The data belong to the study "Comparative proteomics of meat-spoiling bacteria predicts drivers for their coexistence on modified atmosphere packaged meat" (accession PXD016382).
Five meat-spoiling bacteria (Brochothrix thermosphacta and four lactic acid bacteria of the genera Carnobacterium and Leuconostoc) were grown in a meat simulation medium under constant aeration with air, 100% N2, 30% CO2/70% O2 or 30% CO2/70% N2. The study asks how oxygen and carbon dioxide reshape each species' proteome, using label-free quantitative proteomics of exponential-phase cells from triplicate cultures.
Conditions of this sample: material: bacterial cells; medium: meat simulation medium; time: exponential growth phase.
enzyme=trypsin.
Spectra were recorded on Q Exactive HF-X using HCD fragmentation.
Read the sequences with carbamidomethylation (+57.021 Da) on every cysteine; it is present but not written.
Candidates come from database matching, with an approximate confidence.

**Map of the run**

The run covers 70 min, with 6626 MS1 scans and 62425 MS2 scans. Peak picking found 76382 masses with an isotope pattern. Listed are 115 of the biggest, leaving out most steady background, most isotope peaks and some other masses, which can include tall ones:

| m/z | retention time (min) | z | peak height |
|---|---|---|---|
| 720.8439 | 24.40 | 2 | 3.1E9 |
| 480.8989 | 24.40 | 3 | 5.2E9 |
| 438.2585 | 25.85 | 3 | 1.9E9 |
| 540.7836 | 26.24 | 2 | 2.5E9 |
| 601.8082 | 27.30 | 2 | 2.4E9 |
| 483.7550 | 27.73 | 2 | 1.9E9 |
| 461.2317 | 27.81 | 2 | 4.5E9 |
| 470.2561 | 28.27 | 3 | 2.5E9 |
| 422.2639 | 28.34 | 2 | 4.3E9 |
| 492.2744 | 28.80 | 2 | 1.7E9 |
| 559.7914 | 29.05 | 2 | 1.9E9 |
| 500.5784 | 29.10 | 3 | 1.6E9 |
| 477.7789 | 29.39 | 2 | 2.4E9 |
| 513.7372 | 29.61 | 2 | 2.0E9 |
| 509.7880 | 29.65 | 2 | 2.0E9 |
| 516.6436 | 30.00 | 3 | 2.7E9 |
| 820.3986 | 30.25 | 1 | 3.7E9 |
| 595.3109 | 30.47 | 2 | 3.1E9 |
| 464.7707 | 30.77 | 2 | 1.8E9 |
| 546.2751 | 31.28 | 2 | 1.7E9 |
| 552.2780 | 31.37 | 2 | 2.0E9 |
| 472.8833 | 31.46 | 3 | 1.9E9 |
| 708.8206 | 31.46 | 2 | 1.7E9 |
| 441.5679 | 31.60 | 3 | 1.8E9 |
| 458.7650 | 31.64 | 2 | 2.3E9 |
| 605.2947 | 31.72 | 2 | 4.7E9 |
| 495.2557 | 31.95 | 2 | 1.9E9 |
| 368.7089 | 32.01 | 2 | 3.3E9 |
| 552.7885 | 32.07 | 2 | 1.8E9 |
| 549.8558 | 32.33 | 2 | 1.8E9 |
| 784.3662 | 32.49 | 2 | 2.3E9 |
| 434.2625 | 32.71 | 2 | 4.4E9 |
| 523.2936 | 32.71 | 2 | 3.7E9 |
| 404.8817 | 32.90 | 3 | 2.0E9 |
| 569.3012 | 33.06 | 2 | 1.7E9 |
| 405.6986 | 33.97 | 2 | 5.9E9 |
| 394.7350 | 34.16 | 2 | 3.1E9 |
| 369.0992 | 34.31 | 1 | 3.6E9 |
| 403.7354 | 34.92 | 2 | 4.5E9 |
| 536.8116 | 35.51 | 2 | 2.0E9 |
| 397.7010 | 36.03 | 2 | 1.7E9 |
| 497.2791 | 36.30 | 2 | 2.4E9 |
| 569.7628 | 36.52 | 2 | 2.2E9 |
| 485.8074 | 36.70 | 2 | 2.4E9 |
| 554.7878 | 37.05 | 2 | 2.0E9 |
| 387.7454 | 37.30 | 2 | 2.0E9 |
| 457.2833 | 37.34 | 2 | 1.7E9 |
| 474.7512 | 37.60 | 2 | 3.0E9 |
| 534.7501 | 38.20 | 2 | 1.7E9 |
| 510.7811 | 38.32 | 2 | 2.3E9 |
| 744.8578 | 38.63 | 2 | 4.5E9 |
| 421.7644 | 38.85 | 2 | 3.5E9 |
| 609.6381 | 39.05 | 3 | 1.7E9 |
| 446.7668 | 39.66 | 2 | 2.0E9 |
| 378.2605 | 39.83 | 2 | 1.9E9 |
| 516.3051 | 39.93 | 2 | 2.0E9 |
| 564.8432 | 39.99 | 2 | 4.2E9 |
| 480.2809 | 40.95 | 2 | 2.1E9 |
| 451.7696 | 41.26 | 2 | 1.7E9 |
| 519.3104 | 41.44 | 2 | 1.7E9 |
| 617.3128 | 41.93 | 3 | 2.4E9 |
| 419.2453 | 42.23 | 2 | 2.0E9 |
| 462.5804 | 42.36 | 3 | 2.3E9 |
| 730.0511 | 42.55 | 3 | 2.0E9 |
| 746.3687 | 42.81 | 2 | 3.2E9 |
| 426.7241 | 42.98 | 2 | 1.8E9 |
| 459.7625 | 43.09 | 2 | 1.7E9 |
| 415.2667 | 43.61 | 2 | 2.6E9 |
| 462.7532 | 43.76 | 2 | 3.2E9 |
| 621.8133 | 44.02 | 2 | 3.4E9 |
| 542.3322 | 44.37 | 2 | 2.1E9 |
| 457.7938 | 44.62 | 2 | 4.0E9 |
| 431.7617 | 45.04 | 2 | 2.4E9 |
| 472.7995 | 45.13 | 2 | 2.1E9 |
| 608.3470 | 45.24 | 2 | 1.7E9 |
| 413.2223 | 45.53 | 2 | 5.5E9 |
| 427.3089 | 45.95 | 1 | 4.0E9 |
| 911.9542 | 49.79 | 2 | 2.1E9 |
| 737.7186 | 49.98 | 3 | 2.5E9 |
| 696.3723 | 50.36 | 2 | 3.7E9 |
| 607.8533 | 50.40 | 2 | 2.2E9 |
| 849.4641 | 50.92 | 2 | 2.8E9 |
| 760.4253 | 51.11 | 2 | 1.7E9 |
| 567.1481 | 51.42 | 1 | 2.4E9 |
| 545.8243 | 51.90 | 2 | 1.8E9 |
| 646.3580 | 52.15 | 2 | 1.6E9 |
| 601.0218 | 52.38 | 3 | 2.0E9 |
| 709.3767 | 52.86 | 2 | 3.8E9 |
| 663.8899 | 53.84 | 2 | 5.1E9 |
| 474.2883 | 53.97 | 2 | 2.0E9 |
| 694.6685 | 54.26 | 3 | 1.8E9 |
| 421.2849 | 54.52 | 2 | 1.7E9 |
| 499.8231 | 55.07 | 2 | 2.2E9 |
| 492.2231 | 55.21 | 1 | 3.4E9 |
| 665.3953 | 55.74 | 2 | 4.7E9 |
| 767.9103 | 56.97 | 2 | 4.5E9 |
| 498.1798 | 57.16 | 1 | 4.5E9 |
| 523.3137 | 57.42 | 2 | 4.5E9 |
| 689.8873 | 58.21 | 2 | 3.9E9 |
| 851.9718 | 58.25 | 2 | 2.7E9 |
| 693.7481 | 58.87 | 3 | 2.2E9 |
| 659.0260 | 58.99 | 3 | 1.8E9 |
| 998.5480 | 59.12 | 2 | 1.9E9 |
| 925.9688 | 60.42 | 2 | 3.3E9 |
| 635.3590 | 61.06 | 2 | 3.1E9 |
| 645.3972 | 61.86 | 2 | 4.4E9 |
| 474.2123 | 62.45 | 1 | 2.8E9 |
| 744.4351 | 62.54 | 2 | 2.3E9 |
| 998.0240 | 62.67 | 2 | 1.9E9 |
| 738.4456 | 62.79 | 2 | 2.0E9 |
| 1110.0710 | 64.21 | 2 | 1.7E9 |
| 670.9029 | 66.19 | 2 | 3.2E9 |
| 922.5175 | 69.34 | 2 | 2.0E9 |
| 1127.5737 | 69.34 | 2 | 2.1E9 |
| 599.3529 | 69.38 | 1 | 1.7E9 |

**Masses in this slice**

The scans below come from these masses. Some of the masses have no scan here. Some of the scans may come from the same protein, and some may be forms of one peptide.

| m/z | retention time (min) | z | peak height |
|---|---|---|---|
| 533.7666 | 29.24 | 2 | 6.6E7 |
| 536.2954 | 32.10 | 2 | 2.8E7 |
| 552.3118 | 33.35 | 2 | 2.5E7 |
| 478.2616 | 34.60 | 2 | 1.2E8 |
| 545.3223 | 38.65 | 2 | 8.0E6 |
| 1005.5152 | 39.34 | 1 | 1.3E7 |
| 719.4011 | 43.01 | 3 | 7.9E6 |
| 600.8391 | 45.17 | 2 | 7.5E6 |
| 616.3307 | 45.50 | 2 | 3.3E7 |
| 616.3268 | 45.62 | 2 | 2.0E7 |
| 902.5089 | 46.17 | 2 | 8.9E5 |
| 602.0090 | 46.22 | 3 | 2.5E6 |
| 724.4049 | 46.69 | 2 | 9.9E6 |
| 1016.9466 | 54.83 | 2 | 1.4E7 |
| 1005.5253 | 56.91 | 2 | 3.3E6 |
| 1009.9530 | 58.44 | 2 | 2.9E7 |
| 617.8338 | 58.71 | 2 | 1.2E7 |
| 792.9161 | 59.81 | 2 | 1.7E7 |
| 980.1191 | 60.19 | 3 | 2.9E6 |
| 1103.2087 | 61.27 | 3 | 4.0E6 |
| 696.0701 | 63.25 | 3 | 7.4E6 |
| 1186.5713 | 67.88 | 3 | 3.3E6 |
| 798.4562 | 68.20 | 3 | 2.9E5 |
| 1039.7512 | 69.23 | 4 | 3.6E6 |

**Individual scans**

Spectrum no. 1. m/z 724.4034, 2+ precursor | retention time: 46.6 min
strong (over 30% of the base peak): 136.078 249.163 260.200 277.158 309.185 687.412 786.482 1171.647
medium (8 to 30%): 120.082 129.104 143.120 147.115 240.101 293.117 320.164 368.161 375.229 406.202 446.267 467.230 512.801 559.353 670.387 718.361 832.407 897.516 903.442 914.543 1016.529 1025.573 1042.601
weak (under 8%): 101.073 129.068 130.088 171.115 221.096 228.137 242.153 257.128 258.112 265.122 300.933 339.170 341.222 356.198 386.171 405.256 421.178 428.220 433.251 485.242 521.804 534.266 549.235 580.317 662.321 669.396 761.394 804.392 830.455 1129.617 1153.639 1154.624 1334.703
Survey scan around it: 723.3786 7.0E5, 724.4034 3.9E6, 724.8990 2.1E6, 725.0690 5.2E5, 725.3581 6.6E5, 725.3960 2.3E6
Assigned peaks: a2 = 249.163, Y immonium = 136.078, b2 = 277.158, y10 = 1171.647, y7 = 786.482, y6 = 687.412, y2 = 260.200, y8 = 914.543, y5 = 559.353, y4 = 446.267, y9 = 1042.601, y3 = 375.229, internal EQ-H2O = 240.101, y1 = 147.115, internal EQQ-H2O = 368.161, y9-NH3 = 1025.573, internal YE = 293.117, y6-NH3 = 670.387, b3 = 406.202, y1-H2O = 129.104, y8-NH3 = 897.516, y9-H2O^2+ = 512.801, internal EQ = 258.112, y10-H2O = 1153.639, internal YEQ = 421.178, Q immonium = 101.073, internal YE-CO = 265.122, internal QQ = 257.128, y10-NH3 = 1154.624, b4 = 534.266, y6-H2O = 669.396, b5 = 662.321, internal QL = 242.153, internal EQQ = 386.171, y11 = 1334.703, y1-NH3 = 130.088, b6 = 761.394, internal YEQQ = 549.235, internal QV = 228.137, internal QQV = 356.198, internal QLAD = 428.220, y9^2+ = 521.804, internal VQL = 341.222, internal EQQV = 485.242
Sequences that fit:
#1 LYEQQVQLADLK - near certain, 99%
From: Cell shape-determining protein MreC (mreC, A0AAW9K013)
Looks chimeric with: YGVIIANPPYGER (2+), giving b2 = 221.096, b3 = 320.164, b4 = 433.251, y6 = 718.361, y7 = 832.407, y8 = 903.442, y9 = 1016.529, y10 = 1129.617

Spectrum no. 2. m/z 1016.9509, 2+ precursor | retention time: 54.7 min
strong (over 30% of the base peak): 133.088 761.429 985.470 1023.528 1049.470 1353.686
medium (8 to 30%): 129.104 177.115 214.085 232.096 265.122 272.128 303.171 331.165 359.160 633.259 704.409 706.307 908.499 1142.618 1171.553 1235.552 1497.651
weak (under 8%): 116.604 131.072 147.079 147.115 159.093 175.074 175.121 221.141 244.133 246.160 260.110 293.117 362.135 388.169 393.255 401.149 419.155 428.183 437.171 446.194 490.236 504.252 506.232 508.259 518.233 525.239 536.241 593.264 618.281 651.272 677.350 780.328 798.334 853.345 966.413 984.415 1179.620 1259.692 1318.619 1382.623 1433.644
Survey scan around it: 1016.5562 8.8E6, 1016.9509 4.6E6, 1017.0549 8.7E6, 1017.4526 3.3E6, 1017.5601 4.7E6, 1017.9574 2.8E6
Assigned peaks: y9 = 1049.470, y9-CH4SO = 985.470, y10 = 1235.552, internal SGVD = 359.160, y12 = 1497.651, y10-CH4SO = 1171.553, b6-H2O = 633.259, internal GVD = 272.128, y6 = 706.307, a2 = 265.122, b5-H2O = 518.233, y11 = 1382.623, y4 = 504.252, y12-CH4SO = 1433.644, b8 = 984.415, y7 = 853.345, b7-H2O = 780.328, y2 = 246.160, b8-H2O = 966.413, y10^2+ = 618.281, W immonium = 159.093, b5 = 536.241, y11-CH4SO = 1318.619, b2 = 293.117, y9^2+ = 525.239, internal SGV = 244.133, b7 = 798.334, b3-H2O = 362.135, b6 = 651.272, y1 = 175.121, b4 = 437.171
Sequences that fit:
#1 EYSGVDFWPVM(+15.99)SDEEAR - near certain, 99%
From: Lysine--tRNA ligase (lysS, A0AAW9K339)

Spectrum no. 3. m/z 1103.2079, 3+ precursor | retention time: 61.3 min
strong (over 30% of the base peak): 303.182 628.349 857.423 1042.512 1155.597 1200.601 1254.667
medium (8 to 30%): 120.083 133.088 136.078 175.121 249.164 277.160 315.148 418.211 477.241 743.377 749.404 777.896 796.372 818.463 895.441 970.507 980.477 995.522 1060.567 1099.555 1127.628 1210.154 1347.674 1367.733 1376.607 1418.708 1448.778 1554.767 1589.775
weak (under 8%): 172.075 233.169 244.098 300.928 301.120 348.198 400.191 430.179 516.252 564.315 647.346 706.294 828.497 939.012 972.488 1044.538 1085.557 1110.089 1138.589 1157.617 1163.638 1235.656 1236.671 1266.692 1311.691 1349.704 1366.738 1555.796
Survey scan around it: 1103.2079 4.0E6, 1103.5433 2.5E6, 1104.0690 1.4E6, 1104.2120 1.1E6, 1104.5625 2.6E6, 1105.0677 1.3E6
Assigned peaks: y5 = 628.349, y2 = 303.182, y10 = 1200.601, b10 = 1254.667, b9 = 1155.597, y7 = 857.423, b8 = 1042.512, y8 = 970.507, y11 = 1347.674, Y immonium = 136.078, y9 = 1099.555, b7 = 895.441, y6 = 743.377, F immonium = 120.083, y1 = 175.121, b17^2+ = 980.477, y3 = 418.211, b6 = 796.372, b13^2+ = 777.896, y14 = 1589.775, y8-NH3^2+ = 477.241, b13 = 1554.767, y12 = 1418.708, b11 = 1311.691, internal VGNE = 400.191, internal GNE = 301.120, internal GN = 172.075, internal NE = 244.098, b11-H2O^2+ = 647.346
Sequences that fit:
#1 FTDRFEVFIVGNEYGNAFTELNDPIDQR selected as M+1 - near certain, 99%
From: Lysine--tRNA ligase (lysS, A0AAW9K339)

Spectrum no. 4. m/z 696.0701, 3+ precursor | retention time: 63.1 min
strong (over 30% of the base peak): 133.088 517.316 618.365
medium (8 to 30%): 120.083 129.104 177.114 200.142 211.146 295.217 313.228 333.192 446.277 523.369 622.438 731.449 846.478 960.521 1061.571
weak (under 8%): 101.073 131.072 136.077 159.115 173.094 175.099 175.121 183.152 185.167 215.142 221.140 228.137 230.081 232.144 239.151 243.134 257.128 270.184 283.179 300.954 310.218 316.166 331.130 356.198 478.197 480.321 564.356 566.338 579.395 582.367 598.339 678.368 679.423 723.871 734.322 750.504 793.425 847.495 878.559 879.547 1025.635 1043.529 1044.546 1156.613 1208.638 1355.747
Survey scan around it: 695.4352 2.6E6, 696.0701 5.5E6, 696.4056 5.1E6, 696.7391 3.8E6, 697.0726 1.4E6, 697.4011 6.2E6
Assigned peaks: y6 = 618.365, y5 = 517.316, y4 = 446.277, b2 = 200.142, y3 = 333.192, y9 = 960.521, y7 = 731.449, y8 = 846.478, b3 = 313.228, y10 = 1061.571, F immonium = 120.083, b6 = 622.438, b5 = 523.369, internal LP = 211.146, b3-H2O = 295.217, internal LP-CO = 183.152, y11 = 1208.638, b12 = 1355.747, b8 = 878.559, y2 = 232.144, internal TND = 331.130, internal VQ = 228.137, Q immonium = 101.073, y1 = 175.121, internal PIV = 310.218, b7 = 750.504, internal QQ = 257.128, b9 = 1025.635, internal FTND = 478.197, internal IT = 215.142, y10-NH3 = 1044.546, internal PIVQQ = 566.338, y3-NH3 = 316.166, internal ND = 230.081, internal TA = 173.094, internal VQQ = 356.198
Sequences that fit:
#1 AKLPIVQQFTNDITAITGR - near certain, 99%
From: Cell shape-determining protein MreC (mreC, A0AAW9K013)

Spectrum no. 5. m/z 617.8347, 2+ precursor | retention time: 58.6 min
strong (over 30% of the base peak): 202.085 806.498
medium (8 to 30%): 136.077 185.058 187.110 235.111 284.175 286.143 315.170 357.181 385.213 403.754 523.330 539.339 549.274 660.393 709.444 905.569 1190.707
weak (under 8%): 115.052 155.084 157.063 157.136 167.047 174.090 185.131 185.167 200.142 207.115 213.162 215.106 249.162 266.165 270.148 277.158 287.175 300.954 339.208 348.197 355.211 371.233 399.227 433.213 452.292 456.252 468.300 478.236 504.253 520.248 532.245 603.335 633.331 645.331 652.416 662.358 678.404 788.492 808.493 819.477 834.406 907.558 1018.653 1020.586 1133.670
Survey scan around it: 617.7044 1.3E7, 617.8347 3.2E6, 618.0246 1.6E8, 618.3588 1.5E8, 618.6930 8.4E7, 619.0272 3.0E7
Assigned peaks: y6 = 660.393, a2 = 187.110, b2 = 215.106
Sequences that fit:
#1 DVMDLTEGLIK selected as M+1 - long shot, 35%
From: Lysine--tRNA ligase (lysS, A0AAW9K339), if the peptide is right

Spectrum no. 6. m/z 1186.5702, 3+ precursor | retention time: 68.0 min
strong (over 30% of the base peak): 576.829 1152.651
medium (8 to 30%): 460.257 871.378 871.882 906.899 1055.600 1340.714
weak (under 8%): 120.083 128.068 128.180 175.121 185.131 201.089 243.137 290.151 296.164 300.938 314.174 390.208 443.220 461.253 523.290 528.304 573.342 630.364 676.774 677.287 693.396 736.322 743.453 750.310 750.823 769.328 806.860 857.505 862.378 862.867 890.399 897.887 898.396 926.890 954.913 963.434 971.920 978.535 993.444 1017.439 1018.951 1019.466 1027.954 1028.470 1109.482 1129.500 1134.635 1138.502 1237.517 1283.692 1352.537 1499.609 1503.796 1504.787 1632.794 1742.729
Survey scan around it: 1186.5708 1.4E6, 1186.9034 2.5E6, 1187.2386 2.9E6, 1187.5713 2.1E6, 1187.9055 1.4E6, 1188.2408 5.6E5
Assigned peaks: y12 = 1152.651, y12^2+ = 576.829, y14 = 1340.714, b17^2+ = 906.899, b16^2+ iso1 = 871.882, y4 = 460.257, b16^2+ = 871.378, y11 = 1055.600, y13 = 1283.692, y6 = 630.364, b14^2+ = 750.310, y15 iso1 = 1504.787, internal LEA = 314.174, y15 = 1503.796, y11^2+ = 528.304, y1 = 175.121, internal LE = 243.137, b17-NH3^2+ = 898.396, F immonium = 120.083, b15^2+ = 806.860, y9 = 857.505, b19^2+ = 1027.954, y2 = 290.151, b10 = 993.444, y16 = 1632.794, y12-H2O = 1134.635, b18^2+ = 963.434, b14 = 1499.609, b16-NH3^2+ = 862.867, internal PPT = 296.164, internal AL = 185.131, b13 = 1352.537, b20^2+ = 1109.482, b13^2+ = 676.774, b17-H2O^2+ = 897.887, y4-NH3 = 443.220, internal PPTGGL = 523.290, internal EA = 201.089, b12 = 1237.517, b19-H2O^2+ = 1018.951, b16-H2O^2+ = 862.378, b21-NH3^2+ = 1129.500, b19-NH3^2+ = 1019.466, y7 = 743.453, internal FLE = 390.208, y5 = 573.342, b18-NH3^2+ = 954.913
Sequences that fit:
#1 AGGNDEAHQLDEDFLEALEYGMPPTGGLGIGIDR - near certain, 99%
From: Lysine--tRNA ligase (lysS, A0AAW9K339)

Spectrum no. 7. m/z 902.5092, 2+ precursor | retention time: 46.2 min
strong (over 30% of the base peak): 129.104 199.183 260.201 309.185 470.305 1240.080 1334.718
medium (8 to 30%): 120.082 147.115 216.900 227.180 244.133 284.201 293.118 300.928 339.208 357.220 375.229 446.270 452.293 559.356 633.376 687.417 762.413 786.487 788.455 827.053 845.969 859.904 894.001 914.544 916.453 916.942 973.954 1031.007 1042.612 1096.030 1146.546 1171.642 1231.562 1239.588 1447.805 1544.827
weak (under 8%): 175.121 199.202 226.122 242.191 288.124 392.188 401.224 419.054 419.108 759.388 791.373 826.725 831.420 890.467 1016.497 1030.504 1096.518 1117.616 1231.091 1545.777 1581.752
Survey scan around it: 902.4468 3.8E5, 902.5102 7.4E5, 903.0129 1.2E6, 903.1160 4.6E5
Against scan 1, the neutral mass is about 356.21 Da heavier. The peaks in common include scan 1's y4, y5, y6, y7, y8, y9, y10 and y11. Shifted by that mass: that scan's b2 to 633.376 (b5 here), b3 to 762.413 (b6 here), b4 to 890.467 (b7 here), b6 to 1117.616 (b9 here).
Assigned peaks: y1-H2O = 129.104, y11 = 1334.718, y2 = 260.201, b4 = 470.305, y10 = 1171.642, b4-H2O = 452.293, y3 = 375.229, y13^2+ = 788.455, b3 = 357.220, y5 = 559.356, y12 = 1447.805, y4 = 446.270, y1 = 147.115, y9 = 1042.612, y7 = 786.487, b5 = 633.376, y6 = 687.417, y14^2+ = 845.969, b6 = 762.413, b13 = 1544.827, parent-NH3^2+ = 894.001, b3-H2O = 339.208, y8 = 914.544, b7 = 890.467, y2-H2O = 242.191, b9 = 1117.616
Sequences that fit:
#1 IDKLYEQQVQLADLK - near certain, 99%
From: Cell shape-determining protein MreC (mreC, A0AAW9K013)

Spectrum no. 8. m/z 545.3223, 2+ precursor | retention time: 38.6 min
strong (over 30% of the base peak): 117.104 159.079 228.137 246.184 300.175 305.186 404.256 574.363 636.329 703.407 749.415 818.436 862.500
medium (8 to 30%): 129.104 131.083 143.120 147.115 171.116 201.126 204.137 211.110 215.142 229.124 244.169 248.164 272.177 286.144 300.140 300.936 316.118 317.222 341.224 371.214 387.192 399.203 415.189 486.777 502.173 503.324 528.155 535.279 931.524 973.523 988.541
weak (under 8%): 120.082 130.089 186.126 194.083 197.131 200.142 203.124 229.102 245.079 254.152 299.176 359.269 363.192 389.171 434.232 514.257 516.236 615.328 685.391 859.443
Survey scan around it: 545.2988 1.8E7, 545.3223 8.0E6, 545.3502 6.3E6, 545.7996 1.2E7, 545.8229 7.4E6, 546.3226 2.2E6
Assigned peaks: b2 = 228.137, y8 = 862.500, y6 = 636.329, y7 = 749.415, y1 = 147.115, b2-NH3 = 211.110, b3 = 341.224, y1-H2O = 129.104, y2 = 248.164, y5 = 535.279, y9-H2O^2+ = 486.777, y1-NH3 = 130.089, y4 = 434.232, internal TTAD = 389.171, a2 = 200.142, y3 = 363.192
Sequences that fit:
#1 VQLITTADTK - very likely, 90%
From: Cell shape-determining protein MreC (mreC, A0AAW9K013)
Looks chimeric with: TGLDEAVVTGK (2+), giving b2 = 159.079, y2 = 204.137, y3 = 305.186, b4 = 387.192, y4 = 404.256, y5 = 503.324, b5 = 516.236, y6 = 574.363, y7 = 703.407, y8 = 818.436, y9 = 931.524, y10 = 988.541

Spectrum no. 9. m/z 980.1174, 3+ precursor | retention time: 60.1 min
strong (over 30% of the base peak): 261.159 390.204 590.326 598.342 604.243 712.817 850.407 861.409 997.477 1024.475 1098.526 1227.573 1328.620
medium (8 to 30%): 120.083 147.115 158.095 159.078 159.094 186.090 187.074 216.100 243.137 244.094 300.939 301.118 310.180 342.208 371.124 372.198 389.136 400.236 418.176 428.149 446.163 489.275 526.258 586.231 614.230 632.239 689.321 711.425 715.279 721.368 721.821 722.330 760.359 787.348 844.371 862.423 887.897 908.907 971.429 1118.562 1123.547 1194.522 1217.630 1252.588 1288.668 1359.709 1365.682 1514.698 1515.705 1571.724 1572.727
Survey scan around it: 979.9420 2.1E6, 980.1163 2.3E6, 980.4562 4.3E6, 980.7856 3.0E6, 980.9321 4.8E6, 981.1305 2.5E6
Assigned peaks: y8 = 1024.475, y7 = 861.409, b13-H2O^2+ = 712.817, b2 = 244.094, y10 = 1252.588, y5 = 689.321, y9 = 1123.547, y6 = 760.359, y2 = 310.180, b13^2+ = 721.821, y4 = 526.258, a2 = 216.100, b3 = 301.118, y1 = 147.115, F immonium = 120.083, y11 = 1365.682, b14^2+ = 787.348, b11 = 1194.522
Sequences that fit:
#1 NEGVDTTHNPEFTMLEVYTAYTDYK - near certain, 99%
From: Lysine--tRNA ligase (lysS, A0AAW9K339)
Looks chimeric with: VLELM(+15.99)AAVDEYIPTPQR (2+), giving b3 = 342.208, y3 = 400.236, y5 = 598.342, y6 = 711.425, y9 = 1118.562, y10 = 1217.630, y11 = 1288.668, y12 = 1359.709

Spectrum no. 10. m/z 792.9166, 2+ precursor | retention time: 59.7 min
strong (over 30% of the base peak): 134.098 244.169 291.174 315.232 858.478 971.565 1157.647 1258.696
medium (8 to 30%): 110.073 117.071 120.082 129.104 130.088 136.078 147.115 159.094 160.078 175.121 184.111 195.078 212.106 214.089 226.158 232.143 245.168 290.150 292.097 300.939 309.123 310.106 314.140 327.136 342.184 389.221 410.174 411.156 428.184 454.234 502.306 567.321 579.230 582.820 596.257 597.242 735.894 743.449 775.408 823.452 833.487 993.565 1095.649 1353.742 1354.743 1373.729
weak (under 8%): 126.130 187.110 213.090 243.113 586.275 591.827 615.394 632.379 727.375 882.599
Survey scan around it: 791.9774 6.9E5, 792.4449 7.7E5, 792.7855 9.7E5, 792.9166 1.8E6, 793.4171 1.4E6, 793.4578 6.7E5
Assigned peaks: y8 = 971.565, y7 = 858.478, y9 = 1157.647, y10 = 1258.696, b2 = 212.106, y1 = 175.121, y4 = 502.306, b4-NH3 = 411.156, b4 = 428.184, y6 = 743.449, W immonium = 159.094, y3 = 389.221, b4-H2O = 410.174, y2 = 290.150, b3-NH3 = 310.106, y12^2+ = 735.894, b2-NH3 = 195.078, b3-H2O = 309.123, a2 = 184.111, b5-H2O = 596.257, y11 = 1373.729, internal PDT = 314.140, b3 = 327.136, b5-NH3 = 597.242, y12-NH3^2+ = 727.375, y5 = 615.394, internal PD = 213.090
Sequences that fit:
#1 NPDTWIDQIIVDR - near certain, 99%
From: Cell shape-determining protein MreC (mreC, A0AAW9K013)

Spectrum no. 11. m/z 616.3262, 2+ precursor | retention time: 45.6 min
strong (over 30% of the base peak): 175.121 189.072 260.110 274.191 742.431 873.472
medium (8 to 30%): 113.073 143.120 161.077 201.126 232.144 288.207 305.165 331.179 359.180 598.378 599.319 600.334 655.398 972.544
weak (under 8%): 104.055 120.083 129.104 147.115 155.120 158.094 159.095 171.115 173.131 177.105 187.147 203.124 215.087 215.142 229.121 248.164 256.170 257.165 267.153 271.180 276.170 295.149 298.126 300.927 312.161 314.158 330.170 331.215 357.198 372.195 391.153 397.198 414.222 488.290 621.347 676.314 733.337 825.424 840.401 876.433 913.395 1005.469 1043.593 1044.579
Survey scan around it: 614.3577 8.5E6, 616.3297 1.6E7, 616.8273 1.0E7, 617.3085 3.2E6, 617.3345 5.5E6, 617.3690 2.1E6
Assigned peaks: y9 = 873.472, y8 = 742.431, b3 = 260.110, y1 = 175.121, b2 = 189.072, y7 = 655.398, internal AV-CO = 143.120, y6 = 598.378, a2 = 161.077, b4 = 359.180, y10 = 972.544, y2 = 232.144, internal AV = 171.115, y1-NH3 = 158.094, M immonium = 104.055, y3 = 331.215
Sequences that fit:
#1 GMAVMSGPGLVGR - near certain, 99%
From: Cell shape-determining protein MreC (mreC, A0AAW9K013)

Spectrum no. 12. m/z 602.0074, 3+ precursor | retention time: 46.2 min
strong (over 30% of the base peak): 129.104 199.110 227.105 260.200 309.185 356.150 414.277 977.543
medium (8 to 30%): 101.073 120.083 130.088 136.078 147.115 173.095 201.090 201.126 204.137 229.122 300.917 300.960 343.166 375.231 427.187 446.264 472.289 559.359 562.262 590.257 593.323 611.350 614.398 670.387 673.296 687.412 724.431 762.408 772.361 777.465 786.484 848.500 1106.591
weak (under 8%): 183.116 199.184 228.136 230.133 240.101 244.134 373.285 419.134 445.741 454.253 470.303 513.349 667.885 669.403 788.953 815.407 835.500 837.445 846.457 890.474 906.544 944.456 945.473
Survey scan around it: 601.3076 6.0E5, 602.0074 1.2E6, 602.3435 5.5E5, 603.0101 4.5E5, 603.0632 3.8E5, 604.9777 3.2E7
The same neutral mass as scan 7, at another charge and at about the same time. The peaks in common include scan 7's b6, b7, y1, y2, y3, y4, y6 and y7.
Assigned peaks: y2 = 260.200, y1-H2O = 129.104, y6 = 687.412, y1 = 147.115, y7 = 786.484, Y immonium = 136.078, y6-NH3 = 670.387, Q immonium = 101.073, y4 = 446.264, a2 = 201.126, y1-NH3 = 130.088, b2 = 229.122, y3 = 375.231, b6 = 762.408, y6-H2O = 669.403, b7 = 890.474, b7^2+ = 445.741, y14-NH3^2+ = 837.445, b4 = 470.303
Sequences that fit:
#1 IDKLYEQQVQLADLK - near certain, 99%
From: Cell shape-determining protein MreC (mreC, A0AAW9K013)

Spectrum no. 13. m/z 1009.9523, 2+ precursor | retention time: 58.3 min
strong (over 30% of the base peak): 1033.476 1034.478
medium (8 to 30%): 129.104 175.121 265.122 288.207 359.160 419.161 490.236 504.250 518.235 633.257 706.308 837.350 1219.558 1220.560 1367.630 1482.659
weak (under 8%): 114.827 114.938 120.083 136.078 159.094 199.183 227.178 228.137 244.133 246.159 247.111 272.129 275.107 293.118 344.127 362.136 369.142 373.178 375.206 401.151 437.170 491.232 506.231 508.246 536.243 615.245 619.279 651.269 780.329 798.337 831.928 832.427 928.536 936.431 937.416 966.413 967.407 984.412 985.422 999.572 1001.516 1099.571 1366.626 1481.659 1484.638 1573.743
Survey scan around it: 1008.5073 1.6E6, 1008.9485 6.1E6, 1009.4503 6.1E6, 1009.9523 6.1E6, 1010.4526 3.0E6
Assigned peaks: y9 iso1 = 1034.478, y9 = 1033.476, y10 iso1 = 1220.560, y12 iso1 = 1482.659, y10 = 1219.558, internal SGVD = 359.160, y11 iso1 = 1367.630, a2 = 265.122, y6 = 706.308, y7 = 837.350, y1 = 175.121, b4-H2O = 419.161, b6-H2O = 633.257, y4 = 504.250, b5-H2O = 518.235, y2 = 246.159, W immonium = 159.094, y12 = 1481.659, a5 = 508.246, y11 = 1366.626, F immonium = 120.083, b3-H2O = 362.136, b2 = 293.118, b8 iso1 = 985.422, Y immonium = 136.078, b2-H2O = 275.107, internal GVD = 272.129, b8-H2O iso1 = 967.407, b7-H2O = 780.329, b5 = 536.243, y8 = 936.431, y5 = 619.279, internal SGV = 244.133, b8 = 984.412, b7 = 798.337, b4 = 437.170, b8-H2O = 966.413, y3 = 375.206, b6 = 651.269
Sequences that fit:
#1 EYSGVDFWPVMSDEEAR selected as M+2 - near certain, 99%
From: Lysine--tRNA ligase (lysS, A0AAW9K339)

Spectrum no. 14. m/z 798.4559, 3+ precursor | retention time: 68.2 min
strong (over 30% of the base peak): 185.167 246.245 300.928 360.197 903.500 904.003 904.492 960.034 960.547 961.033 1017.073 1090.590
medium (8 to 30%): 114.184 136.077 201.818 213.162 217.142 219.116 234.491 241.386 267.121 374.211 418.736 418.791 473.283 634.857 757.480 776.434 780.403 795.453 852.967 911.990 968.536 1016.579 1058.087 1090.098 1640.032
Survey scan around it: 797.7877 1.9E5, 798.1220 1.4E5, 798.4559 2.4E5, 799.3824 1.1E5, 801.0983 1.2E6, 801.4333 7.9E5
Assigned peaks: y16^2+ iso1 = 904.003, b3 = 360.197, y16^2+ = 903.500, a2 = 185.167, y18^2+ iso1 = 1017.073, y19^2+ iso1 = 1090.590, y17^2+ = 960.034, b2 = 213.162, y14^2+ = 795.453, y18^2+ = 1016.579, y19^2+ = 1090.098, y15^2+ = 852.967, b4 = 473.283, internal M(+15.99)LL = 374.211
Sequences that fit:
#1 LVM(+15.99)LLTDASAIRDVLLFPTMR selected as M+2 - very likely, 90%
From: Lysine--tRNA ligase (lysS, A0AAW9K339)

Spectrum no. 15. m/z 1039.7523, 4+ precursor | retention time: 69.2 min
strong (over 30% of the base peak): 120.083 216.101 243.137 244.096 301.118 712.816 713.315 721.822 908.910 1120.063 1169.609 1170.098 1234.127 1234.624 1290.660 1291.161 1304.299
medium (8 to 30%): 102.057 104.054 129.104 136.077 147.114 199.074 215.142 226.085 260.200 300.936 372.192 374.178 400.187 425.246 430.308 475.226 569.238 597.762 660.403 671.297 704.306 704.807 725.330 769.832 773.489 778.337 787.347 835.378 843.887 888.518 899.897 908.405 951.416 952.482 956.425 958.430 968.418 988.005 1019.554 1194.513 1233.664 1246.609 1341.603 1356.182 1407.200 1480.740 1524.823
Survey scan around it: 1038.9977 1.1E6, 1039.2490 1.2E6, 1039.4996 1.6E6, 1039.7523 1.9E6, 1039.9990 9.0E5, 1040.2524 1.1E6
Assigned peaks: y21^2+ iso1 = 1234.624, y19^2+ = 1120.063, b2 = 244.096, b13-NH3^2+ = 713.315, b13-H2O^2+ = 712.816, y22^2+ iso1 = 1291.161, b13^2+ = 721.822, a2 = 216.101, b3 = 301.118, y21^2+ = 1234.127, y20^2+ = 1169.609, b16^2+ iso1 = 908.910, F immonium = 120.083, y22^2+ = 1290.660, internal LE = 243.137, y16^2+ = 952.482, b2-H2O = 226.085, b11^2+ = 597.762, b14-H2O^2+ = 778.337, y4 = 430.308, b16^2+ = 908.405, y17^2+ = 988.005, y7 = 773.489, y9 = 1019.554, b9 = 968.418, b14^2+ = 787.347, internal PEF = 374.178, b12^2+ = 671.297, y2 = 260.200, b4 = 400.187, y11 = 1233.664, y8 = 888.518, b11 = 1194.513, Y immonium = 136.077, y6 = 660.403, internal LT = 215.142, b12 = 1341.603, y1 = 147.114, y1-H2O = 129.104, M immonium = 104.054, b15^2+ = 843.887, a4 = 372.192, b16-NH3^2+ = 899.897, E immonium = 102.057, b15-NH3^2+ = 835.378, internal PEFT = 475.226, y23^2+ = 1356.182, y13 = 1524.823
Sequences that fit:
#1 NEGVDTTHNPEFTMLEVYTAYTDYKDVMDLTEGLIK selected as M+3 - near certain, 99%
From: Lysine--tRNA ligase (lysS, A0AAW9K339)

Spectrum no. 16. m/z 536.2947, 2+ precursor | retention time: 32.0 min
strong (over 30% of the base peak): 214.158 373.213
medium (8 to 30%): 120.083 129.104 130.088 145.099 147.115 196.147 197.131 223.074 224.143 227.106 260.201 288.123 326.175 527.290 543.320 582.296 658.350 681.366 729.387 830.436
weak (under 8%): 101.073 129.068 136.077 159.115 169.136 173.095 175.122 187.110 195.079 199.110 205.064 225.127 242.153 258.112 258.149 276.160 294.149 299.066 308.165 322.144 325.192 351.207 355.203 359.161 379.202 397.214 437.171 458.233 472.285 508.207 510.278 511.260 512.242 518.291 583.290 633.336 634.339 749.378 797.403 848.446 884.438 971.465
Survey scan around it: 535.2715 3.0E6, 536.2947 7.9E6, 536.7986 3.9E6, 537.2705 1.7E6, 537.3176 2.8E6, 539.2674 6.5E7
Assigned peaks: y3 = 373.213, a2 = 214.158, parent-H2O^2+ = 527.290, y1 = 147.115, y8 = 830.436, internal VP = 197.131, y6 = 658.350, y1-H2O = 129.104, b6-H2O = 582.296, b3-NH3 = 326.175, internal PE = 227.106, b7-H2O = 681.366, y7 = 729.387, y1-NH3 = 130.088, y5 = 543.320, internal TAD = 288.123, b2-H2O = 224.143, internal TA-CO = 145.099, internal TA = 173.095, b5-NH3 = 512.242, b5-H2O = 511.260, internal TADA = 359.161, y4 = 472.285, b2 = 242.153, y2 = 276.160, a1 = 101.073, y3-H2O = 355.203, internal PE-CO = 199.110, internal ADA = 258.112, y2-H2O = 258.149, b2-NH3 = 225.127, internal VP-CO = 169.136, b4-NH3 = 397.214, b3-H2O = 325.192
Sequences that fit:
#1 QITADAVPEK - near certain, 99%
From: Cell shape-determining protein MreC (mreC, A0AAW9K013)

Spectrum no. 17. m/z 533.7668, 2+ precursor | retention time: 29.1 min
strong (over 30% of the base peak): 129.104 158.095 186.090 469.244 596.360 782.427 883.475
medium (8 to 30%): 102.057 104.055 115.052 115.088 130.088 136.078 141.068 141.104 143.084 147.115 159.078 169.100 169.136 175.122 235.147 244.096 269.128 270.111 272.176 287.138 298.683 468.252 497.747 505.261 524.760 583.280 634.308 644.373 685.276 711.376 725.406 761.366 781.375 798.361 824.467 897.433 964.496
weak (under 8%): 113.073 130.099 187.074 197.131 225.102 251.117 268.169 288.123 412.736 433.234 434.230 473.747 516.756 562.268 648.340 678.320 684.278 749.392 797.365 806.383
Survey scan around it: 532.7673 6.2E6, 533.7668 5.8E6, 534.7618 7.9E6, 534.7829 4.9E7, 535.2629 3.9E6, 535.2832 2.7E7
Assigned peaks: y1-NH3 = 158.095, y7^2+ = 469.244, parent-H2O^2+ = 524.760, y1 = 175.122, y6 = 781.375, a1 = 102.057, b2-NH3 = 269.128, y4 = 505.261, M immonium = 104.055, y5 = 634.308, b6 = 761.366, y3 = 434.230, b4 = 562.268
Sequences that fit:
#1 ERFEAQMR - near certain, 99%
From: Lysine--tRNA ligase (lysS, A0AAW9K339)

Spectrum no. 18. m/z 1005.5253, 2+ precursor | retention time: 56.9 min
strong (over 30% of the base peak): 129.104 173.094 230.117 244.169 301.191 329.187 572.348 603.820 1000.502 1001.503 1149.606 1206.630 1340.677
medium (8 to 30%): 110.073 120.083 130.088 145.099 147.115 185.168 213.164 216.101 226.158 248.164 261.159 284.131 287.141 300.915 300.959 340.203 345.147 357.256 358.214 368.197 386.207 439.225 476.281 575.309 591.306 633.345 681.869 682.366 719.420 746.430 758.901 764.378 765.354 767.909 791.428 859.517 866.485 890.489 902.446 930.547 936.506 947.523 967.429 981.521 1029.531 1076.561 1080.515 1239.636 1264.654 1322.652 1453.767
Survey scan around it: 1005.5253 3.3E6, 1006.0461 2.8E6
Assigned peaks: y1-H2O = 129.104, y12 = 1340.677, y1 = 147.115, y10 = 1076.561, y11 = 1239.636, y7 = 791.428, y5 = 591.306, y1-NH3 = 130.088, y2 = 248.164, a2 = 185.168, y13 = 1453.767, y8 = 890.489, b2 = 213.164, y12-H2O = 1322.652, y4 = 476.281
Sequences that fit:
#1 VLGTGEITYGEVTVDLDTK - very likely, 90%
From: Lysine--tRNA ligase (lysS, A0AAW9K339)

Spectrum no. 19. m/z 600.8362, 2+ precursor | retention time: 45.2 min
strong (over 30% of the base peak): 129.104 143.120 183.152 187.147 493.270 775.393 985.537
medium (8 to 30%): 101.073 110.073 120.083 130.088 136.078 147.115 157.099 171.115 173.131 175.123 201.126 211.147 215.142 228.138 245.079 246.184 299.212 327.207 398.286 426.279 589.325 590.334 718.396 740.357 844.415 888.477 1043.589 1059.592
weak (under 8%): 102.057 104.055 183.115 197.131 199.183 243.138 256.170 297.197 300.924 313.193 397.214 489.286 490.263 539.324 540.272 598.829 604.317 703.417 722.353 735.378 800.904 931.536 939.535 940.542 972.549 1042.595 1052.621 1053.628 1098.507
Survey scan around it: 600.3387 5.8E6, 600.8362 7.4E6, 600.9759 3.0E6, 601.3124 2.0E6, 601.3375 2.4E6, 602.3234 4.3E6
Assigned peaks: y9^2+ = 493.270, a2 = 187.147, y7 = 775.393, y1-H2O = 129.104, y9 = 985.537, b2 = 215.142, y8 = 888.477, y1 = 147.115, y5 iso1 = 590.334, y2 = 246.184, y1-NH3 = 130.088, y5 = 589.325, b2-H2O = 197.131, internal PIGE = 397.214, E immonium = 102.057
Sequences that fit:
#1 TLPIGEVDEVK selected as M+1 - near certain, 99%
From: Cell shape-determining protein MreC (mreC, A0AAW9K013)

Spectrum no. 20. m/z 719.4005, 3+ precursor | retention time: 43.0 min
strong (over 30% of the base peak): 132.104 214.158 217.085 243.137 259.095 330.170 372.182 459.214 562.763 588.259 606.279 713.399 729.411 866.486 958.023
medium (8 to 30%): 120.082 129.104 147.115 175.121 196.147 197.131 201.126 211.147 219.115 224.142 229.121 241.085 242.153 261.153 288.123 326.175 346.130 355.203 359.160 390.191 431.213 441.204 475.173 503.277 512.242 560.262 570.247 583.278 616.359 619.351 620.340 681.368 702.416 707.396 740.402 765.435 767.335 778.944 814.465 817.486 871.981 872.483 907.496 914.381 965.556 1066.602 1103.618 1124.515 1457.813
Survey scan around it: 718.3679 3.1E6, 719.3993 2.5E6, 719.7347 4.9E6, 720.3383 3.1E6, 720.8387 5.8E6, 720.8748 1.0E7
Relative to scan 16, this peptide measures about 1084.60 Da heavier. Shared peaks include that scan's b2 and y1. Shifted by that mass: scan 16's y3 to 1457.813 (y15 here).
Assigned peaks: y15^2+ = 729.411, a2 = 214.158, parent-H2O^3+ = 713.399, y20^2+ = 958.023, y1-H2O = 129.104, b2 = 242.153, b5-NH3 = 512.242, y7 = 619.351, b3-NH3 = 326.175, internal TAD = 288.123, b7-H2O = 681.368, y16^2+ = 778.944, y18^2+ iso1 = 872.483, b6-NH3 = 583.278, y15 = 1457.813, internal TADA = 359.160, y17^2+ = 814.465, y12 = 1103.618, y18^2+ = 871.981, b2-H2O = 224.142, internal PEK = 355.203, y9 = 817.486, y13^2+ = 616.359, y19^2+ = 907.496, y1 = 147.115
Sequences that fit:
#1 QITADAVPEKGTQVVTSGLGGK - near certain, 99%
From: Cell shape-determining protein MreC (mreC, A0AAW9K013)
Looks chimeric with: ADGQTVTGGSILYR (2+), giving y1 = 175.121, y7 = 765.435, y8 = 866.486, y9 = 965.556, y10 = 1066.602

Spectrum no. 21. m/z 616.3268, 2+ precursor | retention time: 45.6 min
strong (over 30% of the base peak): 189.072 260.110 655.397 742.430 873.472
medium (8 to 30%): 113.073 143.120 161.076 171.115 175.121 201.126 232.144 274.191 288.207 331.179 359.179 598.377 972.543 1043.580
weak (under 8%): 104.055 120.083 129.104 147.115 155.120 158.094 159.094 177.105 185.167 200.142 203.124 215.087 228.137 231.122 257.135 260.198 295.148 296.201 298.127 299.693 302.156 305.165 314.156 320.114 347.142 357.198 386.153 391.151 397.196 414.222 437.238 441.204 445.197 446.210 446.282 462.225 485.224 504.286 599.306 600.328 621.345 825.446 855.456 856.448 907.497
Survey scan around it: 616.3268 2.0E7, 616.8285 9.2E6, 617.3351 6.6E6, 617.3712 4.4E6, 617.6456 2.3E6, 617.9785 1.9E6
The same precursor as scan 11 and at about the same time. The peaks in common include scan 11's b4, y1, y2, y6, y7, y8, y9 and y10.
Assigned peaks: y9 = 873.472, y8 = 742.430, b3 = 260.110, b2 = 189.072, y7 = 655.397, y6 = 598.377, internal AV-CO = 143.120, b4 = 359.179, y1 = 175.121, y10 = 972.543, a2 = 161.076, y2 = 232.144, y11 = 1043.580, internal AV = 171.115, M immonium = 104.055, y9-H2O = 855.456, y1-NH3 = 158.094, y6^2+ = 299.693, y9^2+ = 437.238, y9-NH3 = 856.448, internal MAV = 302.156
Sequences that fit:
#1 GMAVMSGPGLVGR - near certain, 99%
From: Cell shape-determining protein MreC (mreC, A0AAW9K013)

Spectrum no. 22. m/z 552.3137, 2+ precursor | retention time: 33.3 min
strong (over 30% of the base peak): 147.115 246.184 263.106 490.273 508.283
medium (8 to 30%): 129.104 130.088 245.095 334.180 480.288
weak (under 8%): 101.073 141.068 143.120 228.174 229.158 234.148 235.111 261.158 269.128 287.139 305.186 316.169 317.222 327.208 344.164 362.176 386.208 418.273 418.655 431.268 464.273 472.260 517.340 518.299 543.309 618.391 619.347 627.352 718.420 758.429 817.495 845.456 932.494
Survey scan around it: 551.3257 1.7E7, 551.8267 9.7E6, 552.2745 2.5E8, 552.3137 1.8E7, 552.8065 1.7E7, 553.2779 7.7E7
Against scan 20, the neutral mass is about 1052.57 Da lighter. Shared peaks include scan 20's y1, y7 and y9.
Assigned peaks: y1 = 147.115, y1-H2O = 129.104, y1-NH3 = 130.088, y8 = 718.420, y7 = 619.347, Q immonium = 101.073, y9 = 817.495, b3 = 287.139, b3-H2O = 269.128, y10-H2O^2+ = 464.273, b2-H2O = 141.068, y6 = 518.299, b4 = 386.208, y3 = 261.158, parent-H2O^2+ = 543.309, y5 = 431.268
Sequences that fit:
#1 GTQVVTSGLGGK - near certain, 99%
From: Cell shape-determining protein MreC (mreC, A0AAW9K013)

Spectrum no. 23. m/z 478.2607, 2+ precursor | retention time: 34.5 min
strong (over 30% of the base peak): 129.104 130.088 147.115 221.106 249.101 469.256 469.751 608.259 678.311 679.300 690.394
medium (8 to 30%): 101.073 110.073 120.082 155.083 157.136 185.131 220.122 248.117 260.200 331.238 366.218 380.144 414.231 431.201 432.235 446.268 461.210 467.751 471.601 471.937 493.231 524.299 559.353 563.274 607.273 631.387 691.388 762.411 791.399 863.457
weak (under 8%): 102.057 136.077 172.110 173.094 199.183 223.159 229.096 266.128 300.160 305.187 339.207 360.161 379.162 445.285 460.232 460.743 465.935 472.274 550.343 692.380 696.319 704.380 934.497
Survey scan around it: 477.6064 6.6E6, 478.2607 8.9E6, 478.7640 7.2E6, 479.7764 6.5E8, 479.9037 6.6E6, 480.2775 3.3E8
Assigned peaks: y1 = 147.115, b2-NH3 = 249.101, y1-H2O = 129.104, parent-NH3^2+ = 469.751, parent-H2O^2+ = 469.256, y1-NH3 = 130.088, y6 = 690.394, b5-NH3 = 608.259, b6-H2O = 678.311, b6-NH3 = 679.300, y3 = 331.238, b3-NH3 = 380.144, b2-H2O = 248.117, b5-H2O = 607.273, y5 = 559.353, internal AI-CO = 157.136, H immonium = 110.073, y7^2+ = 414.231, internal AI = 185.131, y4 = 446.268, internal MLDA = 431.201, y2 = 260.200, b7-H2O = 791.399, a1 = 101.073, b4-NH3 = 493.231, internal LDA = 300.160, b2 = 266.128, b6 = 696.319, b3-H2O = 379.162, internal MLD = 360.161
Sequences that fit:
#1 QHMLDAIK - near certain, 99%
From: Lysine--tRNA ligase (lysS, A0AAW9K339)

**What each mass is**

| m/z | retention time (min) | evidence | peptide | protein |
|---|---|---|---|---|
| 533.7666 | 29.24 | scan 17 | ERFEAQMR | lysS |
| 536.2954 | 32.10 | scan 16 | QITADAVPEK | mreC |
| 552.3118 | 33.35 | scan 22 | GTQVVTSGLGGK | mreC |
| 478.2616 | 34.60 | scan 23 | QHMLDAIK | lysS |
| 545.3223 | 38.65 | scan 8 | VQLITTADTK | mreC |
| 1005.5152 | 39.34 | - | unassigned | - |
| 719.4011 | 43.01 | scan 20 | QITADAVPEKGTQVVTSGLGGK | mreC |
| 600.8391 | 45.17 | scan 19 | TLPIGEVDEVK selected as M+1 | mreC |
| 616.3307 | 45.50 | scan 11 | GMAVMSGPGLVGR | mreC |
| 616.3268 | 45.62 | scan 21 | GMAVMSGPGLVGR | mreC |
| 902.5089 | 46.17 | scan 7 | IDKLYEQQVQLADLK | mreC |
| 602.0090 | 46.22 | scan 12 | IDKLYEQQVQLADLK | mreC |
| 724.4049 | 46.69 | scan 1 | LYEQQVQLADLK | mreC |
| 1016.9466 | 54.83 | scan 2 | EYSGVDFWPVM(+15.99)SDEEAR | lysS |
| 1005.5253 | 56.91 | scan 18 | VLGTGEITYGEVTVDLDTK | lysS |
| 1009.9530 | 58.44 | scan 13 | EYSGVDFWPVMSDEEAR selected as M+2 | lysS |
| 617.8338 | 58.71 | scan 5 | DVMDLTEGLIK selected as M+1 (only a guess) | lysS, if the peptide is right |
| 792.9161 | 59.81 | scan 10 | NPDTWIDQIIVDR | mreC |
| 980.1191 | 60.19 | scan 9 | NEGVDTTHNPEFTMLEVYTAYTDYK | lysS |
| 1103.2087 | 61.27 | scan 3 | FTDRFEVFIVGNEYGNAFTELNDPIDQR selected as M+1 | lysS |
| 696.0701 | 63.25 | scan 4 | AKLPIVQQFTNDITAITGR | mreC |
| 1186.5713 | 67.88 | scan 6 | AGGNDEAHQLDEDFLEALEYGMPPTGGLGIGIDR | lysS |
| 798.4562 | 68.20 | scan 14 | LVM(+15.99)LLTDASAIRDVLLFPTMR selected as M+2 | lysS |
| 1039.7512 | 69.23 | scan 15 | NEGVDTTHNPEFTMLEVYTAYTDYKDVMDLTEGLIK selected as M+3 | lysS |

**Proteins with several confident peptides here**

- Scans 1, 4, 7, 8, 10, 11, 12, 16, 19, 20, 21 and 22: 10 peptides of Cell shape-determining protein MreC (mreC, A0AAW9K013). These scans cover residues 32-50, 83-97, 127-139, 148-160, 171-180, 213-234 and 238-248 of its 283 residues.
- Scans 2, 3, 6, 9, 13, 14, 15, 17, 18 and 23: 9 peptides of Lysine--tRNA ligase (lysS, A0AAW9K339). These scans cover residues 260-295, 301-319, 323-347, 405-440 and 443-497 of its 499 residues. Scan 5 may belong here too.